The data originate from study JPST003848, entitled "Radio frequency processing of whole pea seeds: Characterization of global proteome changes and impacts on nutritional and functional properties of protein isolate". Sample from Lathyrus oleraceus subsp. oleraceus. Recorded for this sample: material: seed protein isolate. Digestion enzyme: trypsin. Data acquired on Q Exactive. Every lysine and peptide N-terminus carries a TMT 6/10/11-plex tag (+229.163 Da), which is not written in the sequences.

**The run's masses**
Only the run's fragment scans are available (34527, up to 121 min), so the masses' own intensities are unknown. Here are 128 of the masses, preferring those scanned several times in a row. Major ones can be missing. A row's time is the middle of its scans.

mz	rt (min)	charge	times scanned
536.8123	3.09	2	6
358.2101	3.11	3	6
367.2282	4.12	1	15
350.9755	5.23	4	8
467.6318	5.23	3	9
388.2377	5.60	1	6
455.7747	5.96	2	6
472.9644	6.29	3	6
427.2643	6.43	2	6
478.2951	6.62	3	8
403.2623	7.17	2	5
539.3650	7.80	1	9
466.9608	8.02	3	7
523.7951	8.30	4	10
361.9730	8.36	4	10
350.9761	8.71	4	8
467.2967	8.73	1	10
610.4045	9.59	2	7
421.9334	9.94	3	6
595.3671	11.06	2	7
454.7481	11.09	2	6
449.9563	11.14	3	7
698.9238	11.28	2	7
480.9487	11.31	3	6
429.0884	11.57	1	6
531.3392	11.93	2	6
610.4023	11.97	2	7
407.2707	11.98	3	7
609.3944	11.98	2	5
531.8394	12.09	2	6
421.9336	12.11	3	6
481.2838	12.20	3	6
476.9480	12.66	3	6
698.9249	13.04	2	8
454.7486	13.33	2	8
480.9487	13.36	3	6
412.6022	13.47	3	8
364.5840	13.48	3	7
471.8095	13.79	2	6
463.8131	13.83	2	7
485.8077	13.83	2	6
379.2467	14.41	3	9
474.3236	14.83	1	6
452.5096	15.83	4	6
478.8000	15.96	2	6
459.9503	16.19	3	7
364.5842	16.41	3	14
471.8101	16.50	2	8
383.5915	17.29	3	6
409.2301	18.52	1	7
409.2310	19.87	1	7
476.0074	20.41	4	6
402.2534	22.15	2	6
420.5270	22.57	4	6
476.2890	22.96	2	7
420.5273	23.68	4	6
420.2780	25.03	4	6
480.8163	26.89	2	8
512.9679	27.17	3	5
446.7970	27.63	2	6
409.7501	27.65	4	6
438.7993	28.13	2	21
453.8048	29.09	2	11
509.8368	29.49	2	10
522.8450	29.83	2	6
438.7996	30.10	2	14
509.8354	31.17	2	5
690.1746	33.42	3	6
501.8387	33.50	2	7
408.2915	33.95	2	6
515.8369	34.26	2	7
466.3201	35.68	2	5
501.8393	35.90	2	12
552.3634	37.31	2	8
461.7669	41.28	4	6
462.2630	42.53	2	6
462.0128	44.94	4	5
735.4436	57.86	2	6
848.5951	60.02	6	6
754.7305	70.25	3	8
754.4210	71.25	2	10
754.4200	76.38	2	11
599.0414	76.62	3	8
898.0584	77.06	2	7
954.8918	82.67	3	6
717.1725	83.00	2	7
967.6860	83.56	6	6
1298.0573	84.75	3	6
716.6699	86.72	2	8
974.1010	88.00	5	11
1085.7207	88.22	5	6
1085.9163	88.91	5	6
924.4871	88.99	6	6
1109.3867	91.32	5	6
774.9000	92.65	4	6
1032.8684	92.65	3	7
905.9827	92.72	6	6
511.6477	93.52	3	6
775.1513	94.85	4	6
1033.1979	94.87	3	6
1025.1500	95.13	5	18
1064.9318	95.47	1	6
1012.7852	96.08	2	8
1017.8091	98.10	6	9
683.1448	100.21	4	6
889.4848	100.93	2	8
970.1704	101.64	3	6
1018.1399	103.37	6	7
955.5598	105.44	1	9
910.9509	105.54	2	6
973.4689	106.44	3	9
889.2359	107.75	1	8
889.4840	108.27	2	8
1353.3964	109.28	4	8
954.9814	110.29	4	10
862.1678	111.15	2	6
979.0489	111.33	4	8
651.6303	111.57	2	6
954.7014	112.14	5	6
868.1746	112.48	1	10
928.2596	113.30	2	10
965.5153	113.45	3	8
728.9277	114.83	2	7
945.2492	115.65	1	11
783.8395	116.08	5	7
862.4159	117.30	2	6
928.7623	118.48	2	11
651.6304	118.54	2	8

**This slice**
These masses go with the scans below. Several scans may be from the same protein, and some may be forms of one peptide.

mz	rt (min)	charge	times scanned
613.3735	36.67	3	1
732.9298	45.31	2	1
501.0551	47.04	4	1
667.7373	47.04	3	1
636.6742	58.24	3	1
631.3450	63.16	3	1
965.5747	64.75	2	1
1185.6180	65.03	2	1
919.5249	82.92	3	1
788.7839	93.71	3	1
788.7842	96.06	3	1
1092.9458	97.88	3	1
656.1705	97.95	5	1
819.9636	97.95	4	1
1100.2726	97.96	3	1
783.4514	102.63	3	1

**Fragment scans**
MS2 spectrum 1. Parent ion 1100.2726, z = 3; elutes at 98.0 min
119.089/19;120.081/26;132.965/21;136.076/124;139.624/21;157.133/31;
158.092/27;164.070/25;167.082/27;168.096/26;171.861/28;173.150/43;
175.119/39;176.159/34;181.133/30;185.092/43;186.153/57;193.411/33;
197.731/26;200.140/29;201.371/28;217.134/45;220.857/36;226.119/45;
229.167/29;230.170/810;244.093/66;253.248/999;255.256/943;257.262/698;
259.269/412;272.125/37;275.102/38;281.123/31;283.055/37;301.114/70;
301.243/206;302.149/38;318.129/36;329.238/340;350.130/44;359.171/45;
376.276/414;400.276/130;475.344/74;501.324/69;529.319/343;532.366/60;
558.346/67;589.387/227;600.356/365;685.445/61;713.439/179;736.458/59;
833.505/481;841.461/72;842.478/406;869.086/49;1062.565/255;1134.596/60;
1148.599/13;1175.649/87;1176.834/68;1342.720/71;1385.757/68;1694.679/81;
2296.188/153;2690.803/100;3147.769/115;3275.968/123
Candidates:
1. VAEALEYGLVGINEGVISTEVAPFGGVK with a sodium ion in place of a proton (+21.982 Da) (unlocalised) | 90%
Protein: Succinate-semialdehyde dehydrogenase (KIW84_010327, A0A9D4YJN2)
What each peak is: imm(F) at 120.081, imm(Y) at 136.076, cleaved tag at 230.170, int NE at 244.093, int AEA at 272.125, int NEG at 301.114, a_1 at 301.243, int PFG at 302.149, b_1 at 329.238, int PFGG at 359.171, y_1 at 376.276, b_2 at 400.276, y_2 at 475.344, a_3 at 501.324, b_3 at 529.319, y_3 at 532.366, y_4 at 589.387, b_4 at 600.356, a_5 at 685.445, b_5 at 713.439, y_5 at 736.458, y_6 at 833.505, b_6 at 842.478, b_8 at 1062.565, b_9 at 1175.649, y_11 at 1342.720, y_25²⁺ at 1385.757, b_20 at 2296.188

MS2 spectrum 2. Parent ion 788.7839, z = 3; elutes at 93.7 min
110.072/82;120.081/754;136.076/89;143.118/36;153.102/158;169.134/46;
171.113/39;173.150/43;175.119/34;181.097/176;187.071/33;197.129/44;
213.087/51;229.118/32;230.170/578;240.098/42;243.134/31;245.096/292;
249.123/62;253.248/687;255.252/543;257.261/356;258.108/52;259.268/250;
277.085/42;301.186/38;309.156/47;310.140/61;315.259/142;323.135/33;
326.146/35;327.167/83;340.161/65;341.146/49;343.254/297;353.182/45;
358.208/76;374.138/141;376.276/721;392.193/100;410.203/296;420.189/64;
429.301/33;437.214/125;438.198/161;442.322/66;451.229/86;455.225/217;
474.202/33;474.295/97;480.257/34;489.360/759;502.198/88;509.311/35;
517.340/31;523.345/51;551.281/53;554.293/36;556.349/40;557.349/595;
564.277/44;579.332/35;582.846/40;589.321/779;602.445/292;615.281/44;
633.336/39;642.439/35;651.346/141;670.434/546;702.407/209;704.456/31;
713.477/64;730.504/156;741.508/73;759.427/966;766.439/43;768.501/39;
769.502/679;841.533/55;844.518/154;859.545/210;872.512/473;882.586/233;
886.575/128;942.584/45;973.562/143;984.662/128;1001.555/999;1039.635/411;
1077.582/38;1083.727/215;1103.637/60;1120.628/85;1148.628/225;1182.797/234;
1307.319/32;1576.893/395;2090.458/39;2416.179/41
Candidates:
1. LMDLGLEFIPM(ox)EQIIK | 99%
Protein: NAD-dependent epimerase/dehydratase domain-containing protein (KIW84_063590, A0A9D4W9Y0)
What each peak is: imm(F) at 120.081, int LG-CO at 143.118, int LG at 171.113, int DL at 229.118, cleaved tag at 230.170, int EQ-H2O at 240.098, int LE at 243.134, int PM(ox) at 245.096, int EQ at 258.108, int M(ox)E at 277.085, a_1 at 315.259, b_1 at 343.254, int PM(ox)E at 374.138, y_1 at 376.276, b_2 at 474.295, y_2 at 489.360, int PM(ox)EQ at 502.198, b_3 at 589.321, y_3 at 602.445, int PM(ox)EQI at 615.281, b_4 at 702.407, y_4-NH3 at 713.477, y_4 at 730.504, b_5 at 759.427, y_5-H2O at 841.533, a_6 at 844.518, y_5 at 859.545, b_6 at 872.512, y_6-CH4SO at 942.584, a_7 at 973.562, b_7 at 1001.555, y_7-CH4SO at 1039.635, y_7 at 1103.637, a_8 at 1120.628, b_8 at 1148.628

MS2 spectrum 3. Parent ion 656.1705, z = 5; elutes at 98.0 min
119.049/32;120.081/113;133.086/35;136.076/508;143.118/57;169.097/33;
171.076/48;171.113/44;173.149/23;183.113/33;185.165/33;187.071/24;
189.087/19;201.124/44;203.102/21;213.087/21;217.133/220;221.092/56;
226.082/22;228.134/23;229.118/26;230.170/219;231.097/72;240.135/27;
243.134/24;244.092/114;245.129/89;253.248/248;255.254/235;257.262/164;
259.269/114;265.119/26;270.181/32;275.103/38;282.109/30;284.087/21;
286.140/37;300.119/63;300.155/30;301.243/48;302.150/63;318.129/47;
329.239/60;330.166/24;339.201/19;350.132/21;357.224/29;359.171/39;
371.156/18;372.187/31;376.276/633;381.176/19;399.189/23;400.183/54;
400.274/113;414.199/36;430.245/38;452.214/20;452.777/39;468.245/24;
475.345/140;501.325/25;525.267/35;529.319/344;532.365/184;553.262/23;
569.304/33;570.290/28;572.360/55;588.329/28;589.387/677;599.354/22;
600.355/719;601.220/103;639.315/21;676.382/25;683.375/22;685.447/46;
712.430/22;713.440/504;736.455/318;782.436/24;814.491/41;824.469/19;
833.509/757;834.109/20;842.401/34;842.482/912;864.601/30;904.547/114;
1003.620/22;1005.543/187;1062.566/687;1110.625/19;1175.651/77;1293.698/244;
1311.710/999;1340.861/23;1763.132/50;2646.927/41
Relative to scan 1, this peptide measures about 21.98 Da lighter. The peaks in common include that scan's b_8, b_9, y_1, y_2, y_3, y_4, y_5 and y_6.
Candidates:
1. VAEALEYGLVGINEGVISTEVAPFGGVK | 99%
Protein: Succinate-semialdehyde dehydrogenase (KIW84_010327, A0A9D4YJN2)
What each peak is: imm(F) at 120.081, imm(Y) at 136.076, int GL-CO at 143.118, int AP at 169.097, int ST-H2O at 171.076, int GL at 171.113, int IS-H2O at 183.113, int EG at 187.071, int ST at 189.087, int IS at 201.124, int TE-CO at 203.102, int TE-H2O at 213.087, int PF-CO at 217.133, int YG at 221.092, int NE-H2O at 226.082, int IN at 228.134, int EV at 229.118, cleaved tag at 230.170, int TE at 231.097, int LE at 243.134, int NE at 244.092, int PF at 245.129, int GLV at 270.181, int EGV at 286.140, int STE-H2O at 300.119, int EVA at 300.155, a_1 at 301.243, int PFG at 302.150, int STE at 318.129, b_1 at 329.239, int TEV at 330.166, int EYG at 350.132, int PFGG at 359.171, y_1 at 376.276, int NEGV at 400.183, b_2 at 400.274, int GINE at 414.199, y_7²⁺ at 452.777, y_2 at 475.345, a_3 at 501.325, b_3 at 529.319, y_3 at 532.365, y_4-NH3 at 572.360, y_4 at 589.387, b_4 at 600.355, a_5 at 685.447, b_5 at 713.440, y_5 at 736.455, a_6 at 814.491, b_6-H2O at 824.469, y_6 at 833.509, b_6 at 842.482, y_7 at 904.547, y_8 at 1003.620, b_7 at 1005.543, b_8 at 1062.566, b_9 at 1175.651

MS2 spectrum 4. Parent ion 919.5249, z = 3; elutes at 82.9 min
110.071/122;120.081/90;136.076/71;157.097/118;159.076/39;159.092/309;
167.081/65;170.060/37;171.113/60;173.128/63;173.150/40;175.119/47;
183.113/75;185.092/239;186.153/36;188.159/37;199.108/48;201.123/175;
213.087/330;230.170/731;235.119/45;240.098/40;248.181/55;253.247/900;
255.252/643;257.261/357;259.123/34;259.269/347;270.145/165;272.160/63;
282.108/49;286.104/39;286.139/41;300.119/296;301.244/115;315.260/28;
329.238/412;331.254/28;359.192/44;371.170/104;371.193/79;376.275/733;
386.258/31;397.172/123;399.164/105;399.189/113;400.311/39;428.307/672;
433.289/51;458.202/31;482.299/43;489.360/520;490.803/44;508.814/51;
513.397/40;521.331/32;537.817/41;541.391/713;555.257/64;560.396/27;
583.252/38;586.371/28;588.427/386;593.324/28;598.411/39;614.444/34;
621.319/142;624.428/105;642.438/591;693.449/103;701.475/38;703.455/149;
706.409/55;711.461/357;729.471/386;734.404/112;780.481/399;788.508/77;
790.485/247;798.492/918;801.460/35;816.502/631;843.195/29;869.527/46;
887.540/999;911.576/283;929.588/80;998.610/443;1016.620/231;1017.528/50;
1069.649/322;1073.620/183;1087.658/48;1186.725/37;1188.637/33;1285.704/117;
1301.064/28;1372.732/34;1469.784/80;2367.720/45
Candidates:
1. VVITSSISAVTPSPDWPSDVIK | 99%
Protein: NAD-dependent epimerase/dehydratase domain-containing protein (KIW84_063590, A0A9D4W9Y0)
What each peak is: int PS-CO at 157.097, int SA at 159.076, imm(W) at 159.092, int PS-H2O at 167.081, int AV at 171.113, int SI-CO at 173.128, int SI-H2O at 183.113, int PS at 185.092, int TP at 199.108, int SI at 201.123, int PD at 213.087, cleaved tag at 230.170, int ISA at 272.160, int SPD-H2O at 282.108, int TPS at 286.139, int SPD at 300.119, a_1 at 301.244, b_1 at 329.238, int SISA at 359.192, int WPS at 371.170, y_1 at 376.275, int PSPD at 397.172, int PDW at 399.164, int PSDV at 399.189, a_2 at 400.311, b_2 at 428.307, y_2 at 489.360, a_3 at 513.397, b_3 at 541.391, int PSPDW at 583.252, y_3 at 588.427, a_4 at 614.444, b_4-H2O at 624.428, b_4 at 642.438, a_5 at 701.475, y_4 at 703.455, b_5-H2O at 711.461, b_5 at 729.471, a_6 at 788.508, y_5 at 790.485, b_6-H2O at 798.492, b_6 at 816.502, y_6-H2O at 869.527, y_6 at 887.540, b_7-H2O at 911.576, b_7 at 929.588, b_8-H2O at 998.610, b_8 at 1016.620, b_9-H2O at 1069.649, y_7 at 1073.620, b_9 at 1087.658, b_10 at 1186.725, y_8 at 1188.637, y_9 at 1285.704, y_10 at 1372.732, y_11 at 1469.784

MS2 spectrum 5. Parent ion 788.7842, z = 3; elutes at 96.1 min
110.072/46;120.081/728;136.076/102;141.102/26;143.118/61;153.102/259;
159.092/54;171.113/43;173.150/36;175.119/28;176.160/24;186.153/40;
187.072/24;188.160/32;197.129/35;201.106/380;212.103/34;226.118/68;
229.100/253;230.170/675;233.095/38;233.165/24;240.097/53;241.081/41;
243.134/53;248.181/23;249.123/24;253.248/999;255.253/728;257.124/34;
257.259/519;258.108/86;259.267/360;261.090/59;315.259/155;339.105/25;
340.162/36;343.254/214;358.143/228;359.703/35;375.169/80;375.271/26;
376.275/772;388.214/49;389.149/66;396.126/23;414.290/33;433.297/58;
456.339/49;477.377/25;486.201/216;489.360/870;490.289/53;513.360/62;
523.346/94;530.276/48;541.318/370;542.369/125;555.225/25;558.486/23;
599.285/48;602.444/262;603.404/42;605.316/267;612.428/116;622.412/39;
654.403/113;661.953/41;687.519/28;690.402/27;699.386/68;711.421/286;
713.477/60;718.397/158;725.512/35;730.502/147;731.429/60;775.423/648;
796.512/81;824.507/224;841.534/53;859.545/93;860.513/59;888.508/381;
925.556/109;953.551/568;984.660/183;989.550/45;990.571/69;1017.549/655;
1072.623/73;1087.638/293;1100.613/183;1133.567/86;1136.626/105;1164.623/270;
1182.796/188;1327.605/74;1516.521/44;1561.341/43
The same precursor as scan 2, but 2 min later. A modification may sit on another residue here, which would move the fragments between the two sites. The peaks in common include scan 2's b_1, y_1, y_2, y_3, y_4 and y_5.
Candidates:
1. LM(ox)DLGLEFIPMEQIIK | 99%
Protein: NAD-dependent epimerase/dehydratase domain-containing protein (KIW84_063590, A0A9D4W9Y0)
What each peak is: imm(F) at 120.081, cleaved tag at 230.170, a_1 at 315.259, b_1 at 343.254, int PME at 358.143, y_1 at 376.275, int MEQ at 389.149, int PMEQ at 486.201, y_2 at 489.360, b_2 at 490.289, b_3-CH4SO at 541.318, int PMEQI at 599.285, y_3 at 602.444, b_3 at 605.316, b_4-CH4SO at 654.403, a_4 at 690.402, b_5-CH4SO at 711.421, y_4-NH3 at 713.477, b_4 at 718.397, y_4 at 730.502, b_5 at 775.423, b_6-CH4SO at 824.507, y_5-H2O at 841.534, y_5 at 859.545, a_6 at 860.513, b_6 at 888.508, b_7-CH4SO at 953.551, a_7 at 989.550, b_7 at 1017.549, y_7 at 1087.638, b_8-CH4SO at 1100.613, a_8 at 1136.626, b_8 at 1164.623

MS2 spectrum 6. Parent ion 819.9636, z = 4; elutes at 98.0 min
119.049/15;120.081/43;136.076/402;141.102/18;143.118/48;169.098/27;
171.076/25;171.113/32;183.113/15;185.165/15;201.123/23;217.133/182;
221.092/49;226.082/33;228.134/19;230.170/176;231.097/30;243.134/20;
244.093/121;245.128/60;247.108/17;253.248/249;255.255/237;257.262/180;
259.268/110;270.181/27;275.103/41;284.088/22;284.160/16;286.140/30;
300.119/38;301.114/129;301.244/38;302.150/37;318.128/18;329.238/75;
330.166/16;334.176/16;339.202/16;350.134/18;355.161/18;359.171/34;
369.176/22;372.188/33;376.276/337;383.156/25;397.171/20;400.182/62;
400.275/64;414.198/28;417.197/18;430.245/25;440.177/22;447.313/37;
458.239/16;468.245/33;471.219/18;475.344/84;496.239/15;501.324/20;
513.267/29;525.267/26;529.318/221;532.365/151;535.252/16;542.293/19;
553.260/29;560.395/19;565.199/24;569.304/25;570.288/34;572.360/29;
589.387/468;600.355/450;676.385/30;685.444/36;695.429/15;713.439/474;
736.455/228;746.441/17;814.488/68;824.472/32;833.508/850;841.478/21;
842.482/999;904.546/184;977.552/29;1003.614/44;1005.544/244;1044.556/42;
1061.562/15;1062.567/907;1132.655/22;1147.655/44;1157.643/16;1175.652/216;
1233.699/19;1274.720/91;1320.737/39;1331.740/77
The same neutral mass as scan 3, in a different charge state and at about the same time. Recurring here: that scan's y_1, y_2, y_3, y_4, y_5, y_6, y_7 and y_8.
Candidates:
1. VAEALEYGLVGINEGVISTEVAPFGGVK | 99%
Protein: Succinate-semialdehyde dehydrogenase (KIW84_010327, A0A9D4YJN2)
What each peak is: imm(F) at 120.081, imm(Y) at 136.076, int AP-CO at 141.102, int GL-CO at 143.118, int AP at 169.098, int GL at 171.113, int IS-H2O at 183.113, int IS at 201.123, int PF-CO at 217.133, int YG at 221.092, int NE-H2O at 226.082, int IN at 228.134, cleaved tag at 230.170, int TE at 231.097, int LE at 243.134, int NE at 244.093, int PF at 245.128, int GLV at 270.181, int EGV at 286.140, int STE-H2O at 300.119, int NEG at 301.114, a_1 at 301.244, int PFG at 302.150, int STE at 318.128, b_1 at 329.238, int TEV at 330.166, int YGL at 334.176, int EYG at 350.134, int PFGG at 359.171, y_1 at 376.276, int NEGV at 400.182, b_2 at 400.275, int GINE at 414.198, int STEV at 417.197, int PFGGV at 458.239, y_2 at 475.344, a_3 at 501.324, b_3 at 529.318, y_3 at 532.365, y_4-NH3 at 572.360, y_4 at 589.387, b_4 at 600.355, a_5 at 685.444, b_5-H2O at 695.429, b_5 at 713.439, y_5 at 736.455, a_6 at 814.488, b_6-H2O at 824.472, y_6 at 833.508, b_6 at 842.482, y_7 at 904.546, a_7 at 977.552, y_8 at 1003.614, b_7 at 1005.544, b_8-H2O at 1044.556, b_8 at 1062.567, y_9 at 1132.655, a_9 at 1147.655, b_9-H2O at 1157.643, b_9 at 1175.652, y_10 at 1233.699, b_10 at 1274.720, y_11 at 1320.737, b_11 at 1331.740

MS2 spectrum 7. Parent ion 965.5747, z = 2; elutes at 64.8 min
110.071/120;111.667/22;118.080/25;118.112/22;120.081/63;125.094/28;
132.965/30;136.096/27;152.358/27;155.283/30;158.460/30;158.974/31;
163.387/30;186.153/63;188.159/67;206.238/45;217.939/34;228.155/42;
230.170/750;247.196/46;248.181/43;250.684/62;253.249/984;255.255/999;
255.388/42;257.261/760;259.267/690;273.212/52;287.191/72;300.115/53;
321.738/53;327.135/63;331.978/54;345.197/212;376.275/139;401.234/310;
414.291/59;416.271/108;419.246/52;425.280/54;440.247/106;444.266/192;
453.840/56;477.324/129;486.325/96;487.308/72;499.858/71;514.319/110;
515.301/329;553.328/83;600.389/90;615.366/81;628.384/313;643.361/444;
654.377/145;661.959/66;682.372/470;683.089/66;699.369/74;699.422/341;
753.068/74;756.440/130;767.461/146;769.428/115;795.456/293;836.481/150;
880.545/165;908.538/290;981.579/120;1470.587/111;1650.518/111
Candidates:
1. DVALAHILVYETK | 99%
Protein: NAD-dependent epimerase/dehydratase domain-containing protein (KIW84_063590, A0A9D4W9Y0)
What each peak is: imm(H) at 110.071, cleaved tag at 230.170, b_1 at 345.197, y_1 at 376.275, a_2 at 416.271, b_2 at 444.266, y_2 at 477.324, a_3 at 487.308, b_3 at 515.301, a_4 at 600.389, b_4 at 628.384, b_5 at 699.422, y_4 at 769.428, b_6 at 836.481, y_6 at 981.579

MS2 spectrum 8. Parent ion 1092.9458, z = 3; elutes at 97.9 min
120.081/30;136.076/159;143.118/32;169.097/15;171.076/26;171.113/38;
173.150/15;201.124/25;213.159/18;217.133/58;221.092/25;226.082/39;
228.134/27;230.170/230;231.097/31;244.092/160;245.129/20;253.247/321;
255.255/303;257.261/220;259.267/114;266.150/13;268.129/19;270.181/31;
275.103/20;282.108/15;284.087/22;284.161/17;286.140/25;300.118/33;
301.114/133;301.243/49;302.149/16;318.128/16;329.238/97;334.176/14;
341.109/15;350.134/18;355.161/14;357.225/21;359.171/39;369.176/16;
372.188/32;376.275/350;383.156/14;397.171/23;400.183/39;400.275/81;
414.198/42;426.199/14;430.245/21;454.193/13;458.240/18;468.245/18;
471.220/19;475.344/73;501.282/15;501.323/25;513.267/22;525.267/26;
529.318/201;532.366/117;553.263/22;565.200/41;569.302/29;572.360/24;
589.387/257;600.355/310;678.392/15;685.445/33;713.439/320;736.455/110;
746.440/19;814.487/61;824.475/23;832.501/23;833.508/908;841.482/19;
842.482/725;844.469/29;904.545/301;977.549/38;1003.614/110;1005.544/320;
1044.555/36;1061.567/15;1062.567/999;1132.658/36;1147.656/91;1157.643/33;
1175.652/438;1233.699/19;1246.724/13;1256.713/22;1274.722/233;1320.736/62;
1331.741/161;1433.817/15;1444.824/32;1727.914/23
The same neutral mass as scan 3, at another charge and at about the same time. Recurring here: scan 3's y_1, y_2, y_3, y_4, y_5, y_6, y_7 and y_8.
Candidates:
1. VAEALEYGLVGINEGVISTEVAPFGGVK | 99%
Protein: Succinate-semialdehyde dehydrogenase (KIW84_010327, A0A9D4YJN2)
What each peak is: imm(F) at 120.081, imm(Y) at 136.076, int GL-CO at 143.118, int AP at 169.097, int GL at 171.113, int IS at 201.124, int LV at 213.159, int PF-CO at 217.133, int YG at 221.092, int NE-H2O at 226.082, int IN at 228.134, cleaved tag at 230.170, int TE at 231.097, int NE at 244.092, int PF at 245.129, int EGV-H2O at 268.129, int GLV at 270.181, int EGV at 286.140, int STE-H2O at 300.118, int NEG at 301.114, a_1 at 301.243, int PFG at 302.149, int STE at 318.128, b_1 at 329.238, int YGL at 334.176, int EYG at 350.134, int PFGG at 359.171, y_1 at 376.275, int NEGV at 400.183, b_2 at 400.275, int GINE at 414.198, int PFGGV at 458.240, y_2 at 475.344, a_3 at 501.323, b_3 at 529.318, y_3 at 532.366, y_4-NH3 at 572.360, y_4 at 589.387, b_4 at 600.355, a_5 at 685.445, b_5 at 713.439, y_5 at 736.455, a_6 at 814.487, b_6-H2O at 824.475, y_6 at 833.508, b_6 at 842.482, y_7 at 904.545, a_7 at 977.549, y_8 at 1003.614, b_7 at 1005.544, b_8-H2O at 1044.555, b_8 at 1062.567, y_9 at 1132.658, a_9 at 1147.656, b_9-H2O at 1157.643, b_9 at 1175.652, y_10 at 1233.699, a_10 at 1246.724, b_10-H2O at 1256.713, b_10 at 1274.722, y_11 at 1320.736, b_11 at 1331.741, y_12 at 1433.817, b_12 at 1444.824, b_15-NH3 at 1727.914

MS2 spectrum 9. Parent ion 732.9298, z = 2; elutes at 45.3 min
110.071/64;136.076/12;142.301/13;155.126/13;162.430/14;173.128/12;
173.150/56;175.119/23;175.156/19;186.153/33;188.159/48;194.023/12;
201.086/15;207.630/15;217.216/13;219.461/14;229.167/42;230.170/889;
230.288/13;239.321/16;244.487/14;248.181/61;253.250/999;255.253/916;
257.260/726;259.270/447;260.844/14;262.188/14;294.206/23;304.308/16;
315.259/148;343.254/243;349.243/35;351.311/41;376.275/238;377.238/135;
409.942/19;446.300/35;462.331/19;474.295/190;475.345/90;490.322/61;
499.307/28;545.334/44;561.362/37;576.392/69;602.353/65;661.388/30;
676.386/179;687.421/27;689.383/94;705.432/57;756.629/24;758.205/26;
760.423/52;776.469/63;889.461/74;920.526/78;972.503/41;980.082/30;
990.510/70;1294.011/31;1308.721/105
Candidates:
1. LMAGSAETVK | 99%
Protein: Succinate-semialdehyde dehydrogenase (KIW84_010327, A0A9D4YJN2)
What each peak is: cleaved tag at 230.170, a_1 at 315.259, b_1 at 343.254, y_1 at 376.275, a_2 at 446.300, b_2 at 474.295, y_2 at 475.345, b_3 at 545.334, y_3 at 576.392, b_4 at 602.353, a_5 at 661.388, y_4-H2O at 687.421, b_5 at 689.383, y_4 at 705.432, b_6 at 760.423, y_5 at 776.469, b_7 at 889.461, y_7 at 920.526, b_8-H2O at 972.503, b_8 at 990.510

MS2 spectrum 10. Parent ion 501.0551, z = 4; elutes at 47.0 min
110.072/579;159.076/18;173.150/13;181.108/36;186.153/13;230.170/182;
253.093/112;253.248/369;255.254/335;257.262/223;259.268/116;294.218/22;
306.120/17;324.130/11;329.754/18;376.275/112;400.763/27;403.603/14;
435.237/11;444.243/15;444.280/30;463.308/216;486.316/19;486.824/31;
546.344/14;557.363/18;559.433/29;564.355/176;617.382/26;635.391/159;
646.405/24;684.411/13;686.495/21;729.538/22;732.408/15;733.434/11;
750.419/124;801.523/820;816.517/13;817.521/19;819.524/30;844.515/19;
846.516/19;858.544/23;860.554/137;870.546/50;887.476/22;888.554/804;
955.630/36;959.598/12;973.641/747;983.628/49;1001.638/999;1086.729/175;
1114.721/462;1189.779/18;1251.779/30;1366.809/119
Candidates:
1. KVDSLIHDATSK | 99%
Protein: Succinate-semialdehyde dehydrogenase (KIW84_010327, A0A9D4YJN2)
What each peak is: imm(H) at 110.072, cleaved tag at 230.170, int HD at 253.093, b_1²⁺ at 294.218, int HDA at 324.130, y_1 at 376.275, y_6-H2O²⁺ at 435.237, y_6²⁺ at 444.243, y_2 at 463.308, y_3-H2O at 546.344, a_1 at 559.433, y_3 at 564.355, y_4-H2O at 617.382, y_4 at 635.391, b_2 at 686.495, y_5-H2O at 732.408, y_5 at 750.419, b_3 at 801.523, a_4 at 860.554, b_4-H2O at 870.546, y_6 at 887.476, b_4 at 888.554, a_5 at 973.641, b_5-H2O at 983.628, b_5 at 1001.638, a_6 at 1086.729, b_6 at 1114.721, b_7 at 1251.779, b_8 at 1366.809

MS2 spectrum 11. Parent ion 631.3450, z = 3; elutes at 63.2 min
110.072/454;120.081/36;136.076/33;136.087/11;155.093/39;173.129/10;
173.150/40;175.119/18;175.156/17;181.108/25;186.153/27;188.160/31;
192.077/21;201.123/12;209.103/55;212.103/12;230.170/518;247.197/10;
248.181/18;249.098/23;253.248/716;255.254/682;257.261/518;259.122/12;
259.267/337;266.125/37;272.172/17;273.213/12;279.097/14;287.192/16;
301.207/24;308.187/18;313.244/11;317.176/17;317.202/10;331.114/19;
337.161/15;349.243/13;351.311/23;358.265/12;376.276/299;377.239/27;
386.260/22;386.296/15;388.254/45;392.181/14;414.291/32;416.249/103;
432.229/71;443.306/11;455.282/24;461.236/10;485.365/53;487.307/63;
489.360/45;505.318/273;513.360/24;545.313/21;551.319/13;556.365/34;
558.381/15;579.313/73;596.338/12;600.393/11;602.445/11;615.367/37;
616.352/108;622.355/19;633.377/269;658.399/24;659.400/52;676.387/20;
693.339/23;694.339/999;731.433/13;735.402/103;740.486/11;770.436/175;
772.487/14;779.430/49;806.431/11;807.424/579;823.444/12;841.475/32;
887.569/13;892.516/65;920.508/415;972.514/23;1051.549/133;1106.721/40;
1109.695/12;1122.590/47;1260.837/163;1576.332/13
Candidates:
1. WYDLLMAHQEK | 99%
Protein: Succinate-semialdehyde dehydrogenase (KIW84_010327, A0A9D4YJN2)
What each peak is: imm(H) at 110.072, imm(Y) at 136.076, int AH-CO at 181.108, int AH at 209.103, cleaved tag at 230.170, int HQ at 266.125, int YD at 279.097, y_3-H2O²⁺ at 308.187, int AHQ at 337.161, y_1-H2O at 358.265, y_1 at 376.276, a_1 at 388.254, int YDL at 392.181, b_1 at 416.249, y_2-H2O at 487.307, y_2 at 505.318, a_2 at 551.319, b_2 at 579.313, y_3-H2O at 615.367, y_3-NH3 at 616.352, y_3 at 633.377, b_3 at 694.339, y_4 at 770.436, a_4 at 779.430, b_4 at 807.424, y_5 at 841.475, a_5 at 892.516, b_5 at 920.508, y_6 at 972.514, b_6 at 1051.549, b_7 at 1122.590

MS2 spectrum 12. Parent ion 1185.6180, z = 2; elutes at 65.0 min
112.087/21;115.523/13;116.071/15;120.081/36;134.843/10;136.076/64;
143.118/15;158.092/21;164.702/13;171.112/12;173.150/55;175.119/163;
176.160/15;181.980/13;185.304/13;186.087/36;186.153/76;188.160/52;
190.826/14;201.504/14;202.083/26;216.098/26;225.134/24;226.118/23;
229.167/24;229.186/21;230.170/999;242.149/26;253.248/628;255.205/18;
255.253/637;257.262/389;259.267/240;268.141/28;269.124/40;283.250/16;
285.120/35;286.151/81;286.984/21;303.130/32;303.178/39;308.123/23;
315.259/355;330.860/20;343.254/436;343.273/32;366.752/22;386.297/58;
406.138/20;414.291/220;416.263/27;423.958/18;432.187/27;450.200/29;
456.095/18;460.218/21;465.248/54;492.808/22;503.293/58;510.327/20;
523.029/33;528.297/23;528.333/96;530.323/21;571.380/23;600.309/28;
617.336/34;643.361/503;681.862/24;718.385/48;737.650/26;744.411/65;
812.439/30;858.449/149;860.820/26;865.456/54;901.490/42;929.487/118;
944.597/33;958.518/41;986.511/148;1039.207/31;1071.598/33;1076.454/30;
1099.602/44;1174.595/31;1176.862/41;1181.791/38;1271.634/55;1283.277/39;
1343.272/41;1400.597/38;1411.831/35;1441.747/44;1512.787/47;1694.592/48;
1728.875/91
Candidates:
1. IANDTNAGLGSYVFTNSIQR | 99%
Protein: Succinate-semialdehyde dehydrogenase (KIW84_010327, A0A9D4YJN2)
What each peak is: imm(R-NH3) at 112.087, imm(F) at 120.081, imm(Y) at 136.076, y_1-NH3 at 158.092, y_1 at 175.119, cleaved tag at 230.170, int AGL at 242.149, int TNS-H2O at 285.120, y_2-NH3 at 286.151, int TNS at 303.130, y_2 at 303.178, int GSY at 308.123, a_1 at 315.259, b_1 at 343.254, a_2 at 386.297, b_2 at 414.291, y_3 at 416.263, int FTNS at 450.200, y_4 at 503.293, b_3-H2O at 510.327, b_3 at 528.333, y_5-NH3 at 600.309, y_5 at 617.336, b_4 at 643.361, y_6 at 718.385, b_5 at 744.411, b_6 at 858.449, y_7 at 865.456, a_7 at 901.490, b_7 at 929.487, a_8 at 958.518, b_8 at 986.511, a_9 at 1071.598, b_9 at 1099.602, y_11 at 1271.634, y_13 at 1441.747, y_14 at 1512.787

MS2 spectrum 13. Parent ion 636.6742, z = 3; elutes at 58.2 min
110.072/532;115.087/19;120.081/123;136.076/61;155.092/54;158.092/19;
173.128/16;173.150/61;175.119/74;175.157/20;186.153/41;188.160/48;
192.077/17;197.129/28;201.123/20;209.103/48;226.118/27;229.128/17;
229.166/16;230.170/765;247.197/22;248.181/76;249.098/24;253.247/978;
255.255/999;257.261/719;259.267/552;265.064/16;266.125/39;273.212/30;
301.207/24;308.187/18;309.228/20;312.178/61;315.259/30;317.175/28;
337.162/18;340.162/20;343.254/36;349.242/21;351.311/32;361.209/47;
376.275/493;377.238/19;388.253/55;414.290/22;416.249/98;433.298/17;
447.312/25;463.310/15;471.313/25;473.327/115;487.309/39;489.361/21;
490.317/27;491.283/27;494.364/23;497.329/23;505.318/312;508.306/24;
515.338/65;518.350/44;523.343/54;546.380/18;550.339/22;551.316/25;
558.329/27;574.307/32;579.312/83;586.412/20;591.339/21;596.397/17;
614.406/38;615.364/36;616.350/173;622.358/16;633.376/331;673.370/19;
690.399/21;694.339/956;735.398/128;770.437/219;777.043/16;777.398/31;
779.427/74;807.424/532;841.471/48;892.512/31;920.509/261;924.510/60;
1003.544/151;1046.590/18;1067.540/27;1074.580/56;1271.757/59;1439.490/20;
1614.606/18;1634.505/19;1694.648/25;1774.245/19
Relative to scan 11, this peptide measures about 15.99 Da heavier. Recurring here: scan 11's b_3, b_4, b_5, y_1, y_2, y_3, y_4 and y_5. Shifted by that mass: that scan's b_6 to 1067.540.
Candidates:
1. WYDLLM(ox)AHQEK | 99%
Protein: Succinate-semialdehyde dehydrogenase (KIW84_010327, A0A9D4YJN2)
What each peak is: imm(H) at 110.072, imm(Y) at 136.076, cleaved tag at 230.170, y_3-H2O²⁺ at 308.187, int AHQ at 337.162, y_1 at 376.275, a_1 at 388.253, b_1 at 416.249, y_2-H2O at 487.309, y_2 at 505.318, a_2 at 551.316, b_2 at 579.312, y_3-H2O at 615.364, y_3-NH3 at 616.350, y_3 at 633.376, b_3 at 694.339, y_4 at 770.437, a_4 at 779.427, b_4 at 807.424, y_5 at 841.471, a_5 at 892.512, b_5 at 920.509, y_6-CH4SO at 924.510, b_6-CH4SO at 1003.544, b_6 at 1067.540, b_7-CH4SO at 1074.580

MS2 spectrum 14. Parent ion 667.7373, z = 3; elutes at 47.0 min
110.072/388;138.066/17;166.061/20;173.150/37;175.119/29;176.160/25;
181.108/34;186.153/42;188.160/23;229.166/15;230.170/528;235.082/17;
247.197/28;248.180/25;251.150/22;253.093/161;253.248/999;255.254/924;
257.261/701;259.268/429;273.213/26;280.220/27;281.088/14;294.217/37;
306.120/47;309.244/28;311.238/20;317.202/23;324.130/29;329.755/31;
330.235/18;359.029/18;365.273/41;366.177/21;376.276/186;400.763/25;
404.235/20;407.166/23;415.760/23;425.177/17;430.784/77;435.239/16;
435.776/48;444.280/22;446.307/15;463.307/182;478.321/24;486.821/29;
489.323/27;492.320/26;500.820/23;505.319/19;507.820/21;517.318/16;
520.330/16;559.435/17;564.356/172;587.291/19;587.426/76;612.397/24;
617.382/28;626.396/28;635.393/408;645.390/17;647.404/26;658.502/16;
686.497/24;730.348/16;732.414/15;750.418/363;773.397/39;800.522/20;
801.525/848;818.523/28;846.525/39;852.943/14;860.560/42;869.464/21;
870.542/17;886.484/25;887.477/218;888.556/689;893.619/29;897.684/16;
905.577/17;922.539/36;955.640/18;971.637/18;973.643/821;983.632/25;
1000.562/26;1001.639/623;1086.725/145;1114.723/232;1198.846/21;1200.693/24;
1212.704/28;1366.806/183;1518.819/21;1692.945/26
The same neutral mass as scan 10, in a different charge state and at about the same time. Shared peaks include scan 10's b_6, b_8, y_1, y_2, y_3, y_4, y_5 and y_6.
Candidates:
1. KVDSLIHDATSK | 99%
Protein: Succinate-semialdehyde dehydrogenase (KIW84_010327, A0A9D4YJN2)
What each peak is: imm(H) at 110.072, cleaved tag at 230.170, int IH at 251.150, int HD at 253.093, b_1²⁺ at 294.217, int HDA at 324.130, int IHD at 366.177, y_1 at 376.276, int HDAT at 425.177, y_6-H2O²⁺ at 435.239, b_4-H2O²⁺ at 435.776, y_2 at 463.307, b_5-H2O²⁺ at 492.320, a_1 at 559.435, y_3 at 564.356, b_1 at 587.426, y_4-H2O at 617.382, b_7²⁺ at 626.396, y_4 at 635.393, a_2 at 658.502, b_2 at 686.497, y_5-H2O at 732.414, y_5 at 750.418, b_3 at 801.525, a_4 at 860.560, y_6-H2O at 869.464, b_4-H2O at 870.542, y_6 at 887.477, b_4 at 888.556, a_5 at 973.643, b_5-H2O at 983.632, y_7 at 1000.562, b_5 at 1001.639, a_6 at 1086.725, b_6 at 1114.723, b_8 at 1366.806

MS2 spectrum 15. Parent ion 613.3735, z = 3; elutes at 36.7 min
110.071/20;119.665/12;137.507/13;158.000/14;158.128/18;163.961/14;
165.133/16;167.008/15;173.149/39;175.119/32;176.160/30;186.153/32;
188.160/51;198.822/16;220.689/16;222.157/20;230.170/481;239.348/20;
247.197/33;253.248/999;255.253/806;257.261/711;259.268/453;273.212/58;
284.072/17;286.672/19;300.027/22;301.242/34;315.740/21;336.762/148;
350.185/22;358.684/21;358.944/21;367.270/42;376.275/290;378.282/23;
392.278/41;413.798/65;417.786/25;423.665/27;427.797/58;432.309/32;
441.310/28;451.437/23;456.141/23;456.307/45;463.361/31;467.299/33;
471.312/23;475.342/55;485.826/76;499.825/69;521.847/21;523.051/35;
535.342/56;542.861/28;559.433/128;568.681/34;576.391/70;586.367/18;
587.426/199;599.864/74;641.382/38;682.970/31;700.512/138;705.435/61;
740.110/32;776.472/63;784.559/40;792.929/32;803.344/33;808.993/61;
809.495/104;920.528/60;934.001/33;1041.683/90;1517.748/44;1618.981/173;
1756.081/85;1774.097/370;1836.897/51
Relative to scan 9, the neutral mass is about 373.25 Da heavier. Recurring here: scan 9's y_1, y_2, y_3, y_4, y_5 and y_7.
Candidates:
1. KLM(ox)AGSAETVK | 90%
Protein: Succinate-semialdehyde dehydrogenase (KIW84_010327, A0A9D4YJN2)
What each peak is: cleaved tag at 230.170, y_1 at 376.275, y_2 at 475.342, a_1 at 559.433, y_3 at 576.391, b_1 at 587.426, b_2 at 700.512, y_4 at 705.435, y_5 at 776.472, y_7 at 920.528

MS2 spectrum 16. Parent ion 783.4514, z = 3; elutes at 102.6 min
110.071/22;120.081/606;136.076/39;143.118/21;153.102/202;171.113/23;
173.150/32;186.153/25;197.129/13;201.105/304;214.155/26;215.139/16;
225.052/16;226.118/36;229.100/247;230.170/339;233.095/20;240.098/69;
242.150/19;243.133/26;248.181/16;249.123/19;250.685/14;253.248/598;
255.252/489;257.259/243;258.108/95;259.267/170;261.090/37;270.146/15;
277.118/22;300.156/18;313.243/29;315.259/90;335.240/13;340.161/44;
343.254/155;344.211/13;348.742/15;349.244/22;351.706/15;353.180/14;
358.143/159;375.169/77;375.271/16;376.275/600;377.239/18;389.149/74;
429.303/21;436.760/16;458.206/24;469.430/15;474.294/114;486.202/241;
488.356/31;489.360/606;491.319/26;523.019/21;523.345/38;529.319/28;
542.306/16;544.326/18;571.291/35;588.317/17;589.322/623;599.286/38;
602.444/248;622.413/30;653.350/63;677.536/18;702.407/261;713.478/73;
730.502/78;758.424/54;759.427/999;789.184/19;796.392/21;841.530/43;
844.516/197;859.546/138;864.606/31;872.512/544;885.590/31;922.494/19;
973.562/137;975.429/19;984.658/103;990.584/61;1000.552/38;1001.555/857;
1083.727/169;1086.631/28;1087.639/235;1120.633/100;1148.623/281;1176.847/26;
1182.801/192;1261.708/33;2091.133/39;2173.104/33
Relative to scan 2, the neutral mass is about 16.00 Da lighter. Recurring here: that scan's b_6, b_7, b_8, y_1, y_2, y_3, y_4 and y_5. Moved by the same mass: scan 2's y_7 to 1087.639.
Candidates:
1. LMDLGLEFIPMEQIIK | 99%
Protein: NAD-dependent epimerase/dehydratase domain-containing protein (KIW84_063590, A0A9D4W9Y0)
What each peak is: imm(F) at 120.081, int LG-CO at 143.118, int LG at 171.113, int PM-CO at 201.105, int QI-CO at 214.155, int LE-CO at 215.139, int PM at 229.100, cleaved tag at 230.170, int ME-CO at 233.095, int EQ-H2O at 240.098, int QI at 242.150, int LE at 243.133, int EF-CO at 249.123, int EQ at 258.108, int ME at 261.090, int EF at 277.118, int GLE at 300.156, a_1 at 315.259, b_1 at 343.254, int PME at 358.143, y_1 at 376.275, int MEQ at 389.149, b_2 at 474.294, int PMEQ at 486.202, y_2 at 489.360, y_7²⁺ at 544.326, b_3 at 589.322, int PMEQI at 599.286, y_3 at 602.444, b_4 at 702.407, y_4-NH3 at 713.478, y_4 at 730.502, b_5 at 759.427, y_5-H2O at 841.530, a_6 at 844.516, y_5 at 859.546, b_6 at 872.512, y_6-NH3 at 973.562, y_6 at 990.584, b_7 at 1001.555, y_7 at 1087.639, a_8 at 1120.633, b_8 at 1148.623, b_9 at 1261.708

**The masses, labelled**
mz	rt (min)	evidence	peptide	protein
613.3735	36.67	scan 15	KLM(ox)AGSAETVK	Succinate-semialdehyde dehydrogenase (A0A9D4YJN2)
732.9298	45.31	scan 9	LMAGSAETVK	Succinate-semialdehyde dehydrogenase (A0A9D4YJN2)
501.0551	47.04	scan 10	KVDSLIHDATSK	Succinate-semialdehyde dehydrogenase (A0A9D4YJN2)
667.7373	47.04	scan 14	KVDSLIHDATSK	Succinate-semialdehyde dehydrogenase (A0A9D4YJN2)
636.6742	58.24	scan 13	WYDLLM(ox)AHQEK	Succinate-semialdehyde dehydrogenase (A0A9D4YJN2)
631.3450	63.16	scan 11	WYDLLMAHQEK	Succinate-semialdehyde dehydrogenase (A0A9D4YJN2)
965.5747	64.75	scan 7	DVALAHILVYETK	NAD-dependent epimerase/dehydratase domain-containing protein (A0A9D4W9Y0)
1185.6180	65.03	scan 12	IANDTNAGLGSYVFTNSIQR	Succinate-semialdehyde dehydrogenase (A0A9D4YJN2)
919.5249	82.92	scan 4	VVITSSISAVTPSPDWPSDVIK	NAD-dependent epimerase/dehydratase domain-containing protein (A0A9D4W9Y0)
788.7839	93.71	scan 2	LMDLGLEFIPM(ox)EQIIK	NAD-dependent epimerase/dehydratase domain-containing protein (A0A9D4W9Y0)
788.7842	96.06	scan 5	LM(ox)DLGLEFIPMEQIIK	NAD-dependent epimerase/dehydratase domain-containing protein (A0A9D4W9Y0)
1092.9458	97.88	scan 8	VAEALEYGLVGINEGVISTEVAPFGGVK	Succinate-semialdehyde dehydrogenase (A0A9D4YJN2)
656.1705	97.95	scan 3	VAEALEYGLVGINEGVISTEVAPFGGVK	Succinate-semialdehyde dehydrogenase (A0A9D4YJN2)
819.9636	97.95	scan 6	VAEALEYGLVGINEGVISTEVAPFGGVK	Succinate-semialdehyde dehydrogenase (A0A9D4YJN2)
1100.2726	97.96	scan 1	VAEALEYGLVGINEGVISTEVAPFGGVK with a sodium ion in place of a proton (+21.982 Da) (unlocalised)	Succinate-semialdehyde dehydrogenase (A0A9D4YJN2)
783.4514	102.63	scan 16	LMDLGLEFIPMEQIIK	NAD-dependent epimerase/dehydratase domain-containing protein (A0A9D4W9Y0)

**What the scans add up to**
- Scans 1, 3, 6, 8, 9, 10, 11, 12, 13, 14 and 15: 6 peptides of Succinate-semialdehyde dehydrogenase (KIW84_010327, A0A9D4YJN2). These scans cover residues 168-178, 329-339, 428-439, 495-514 and 518-545 of its 575 residues.
- Scans 2, 4, 5, 7 and 16: 3 peptides of NAD-dependent epimerase/dehydratase domain-containing protein (KIW84_063590, A0A9D4W9Y0). These scans cover residues 142-163, 250-262 and 314-329 of its 342 residues.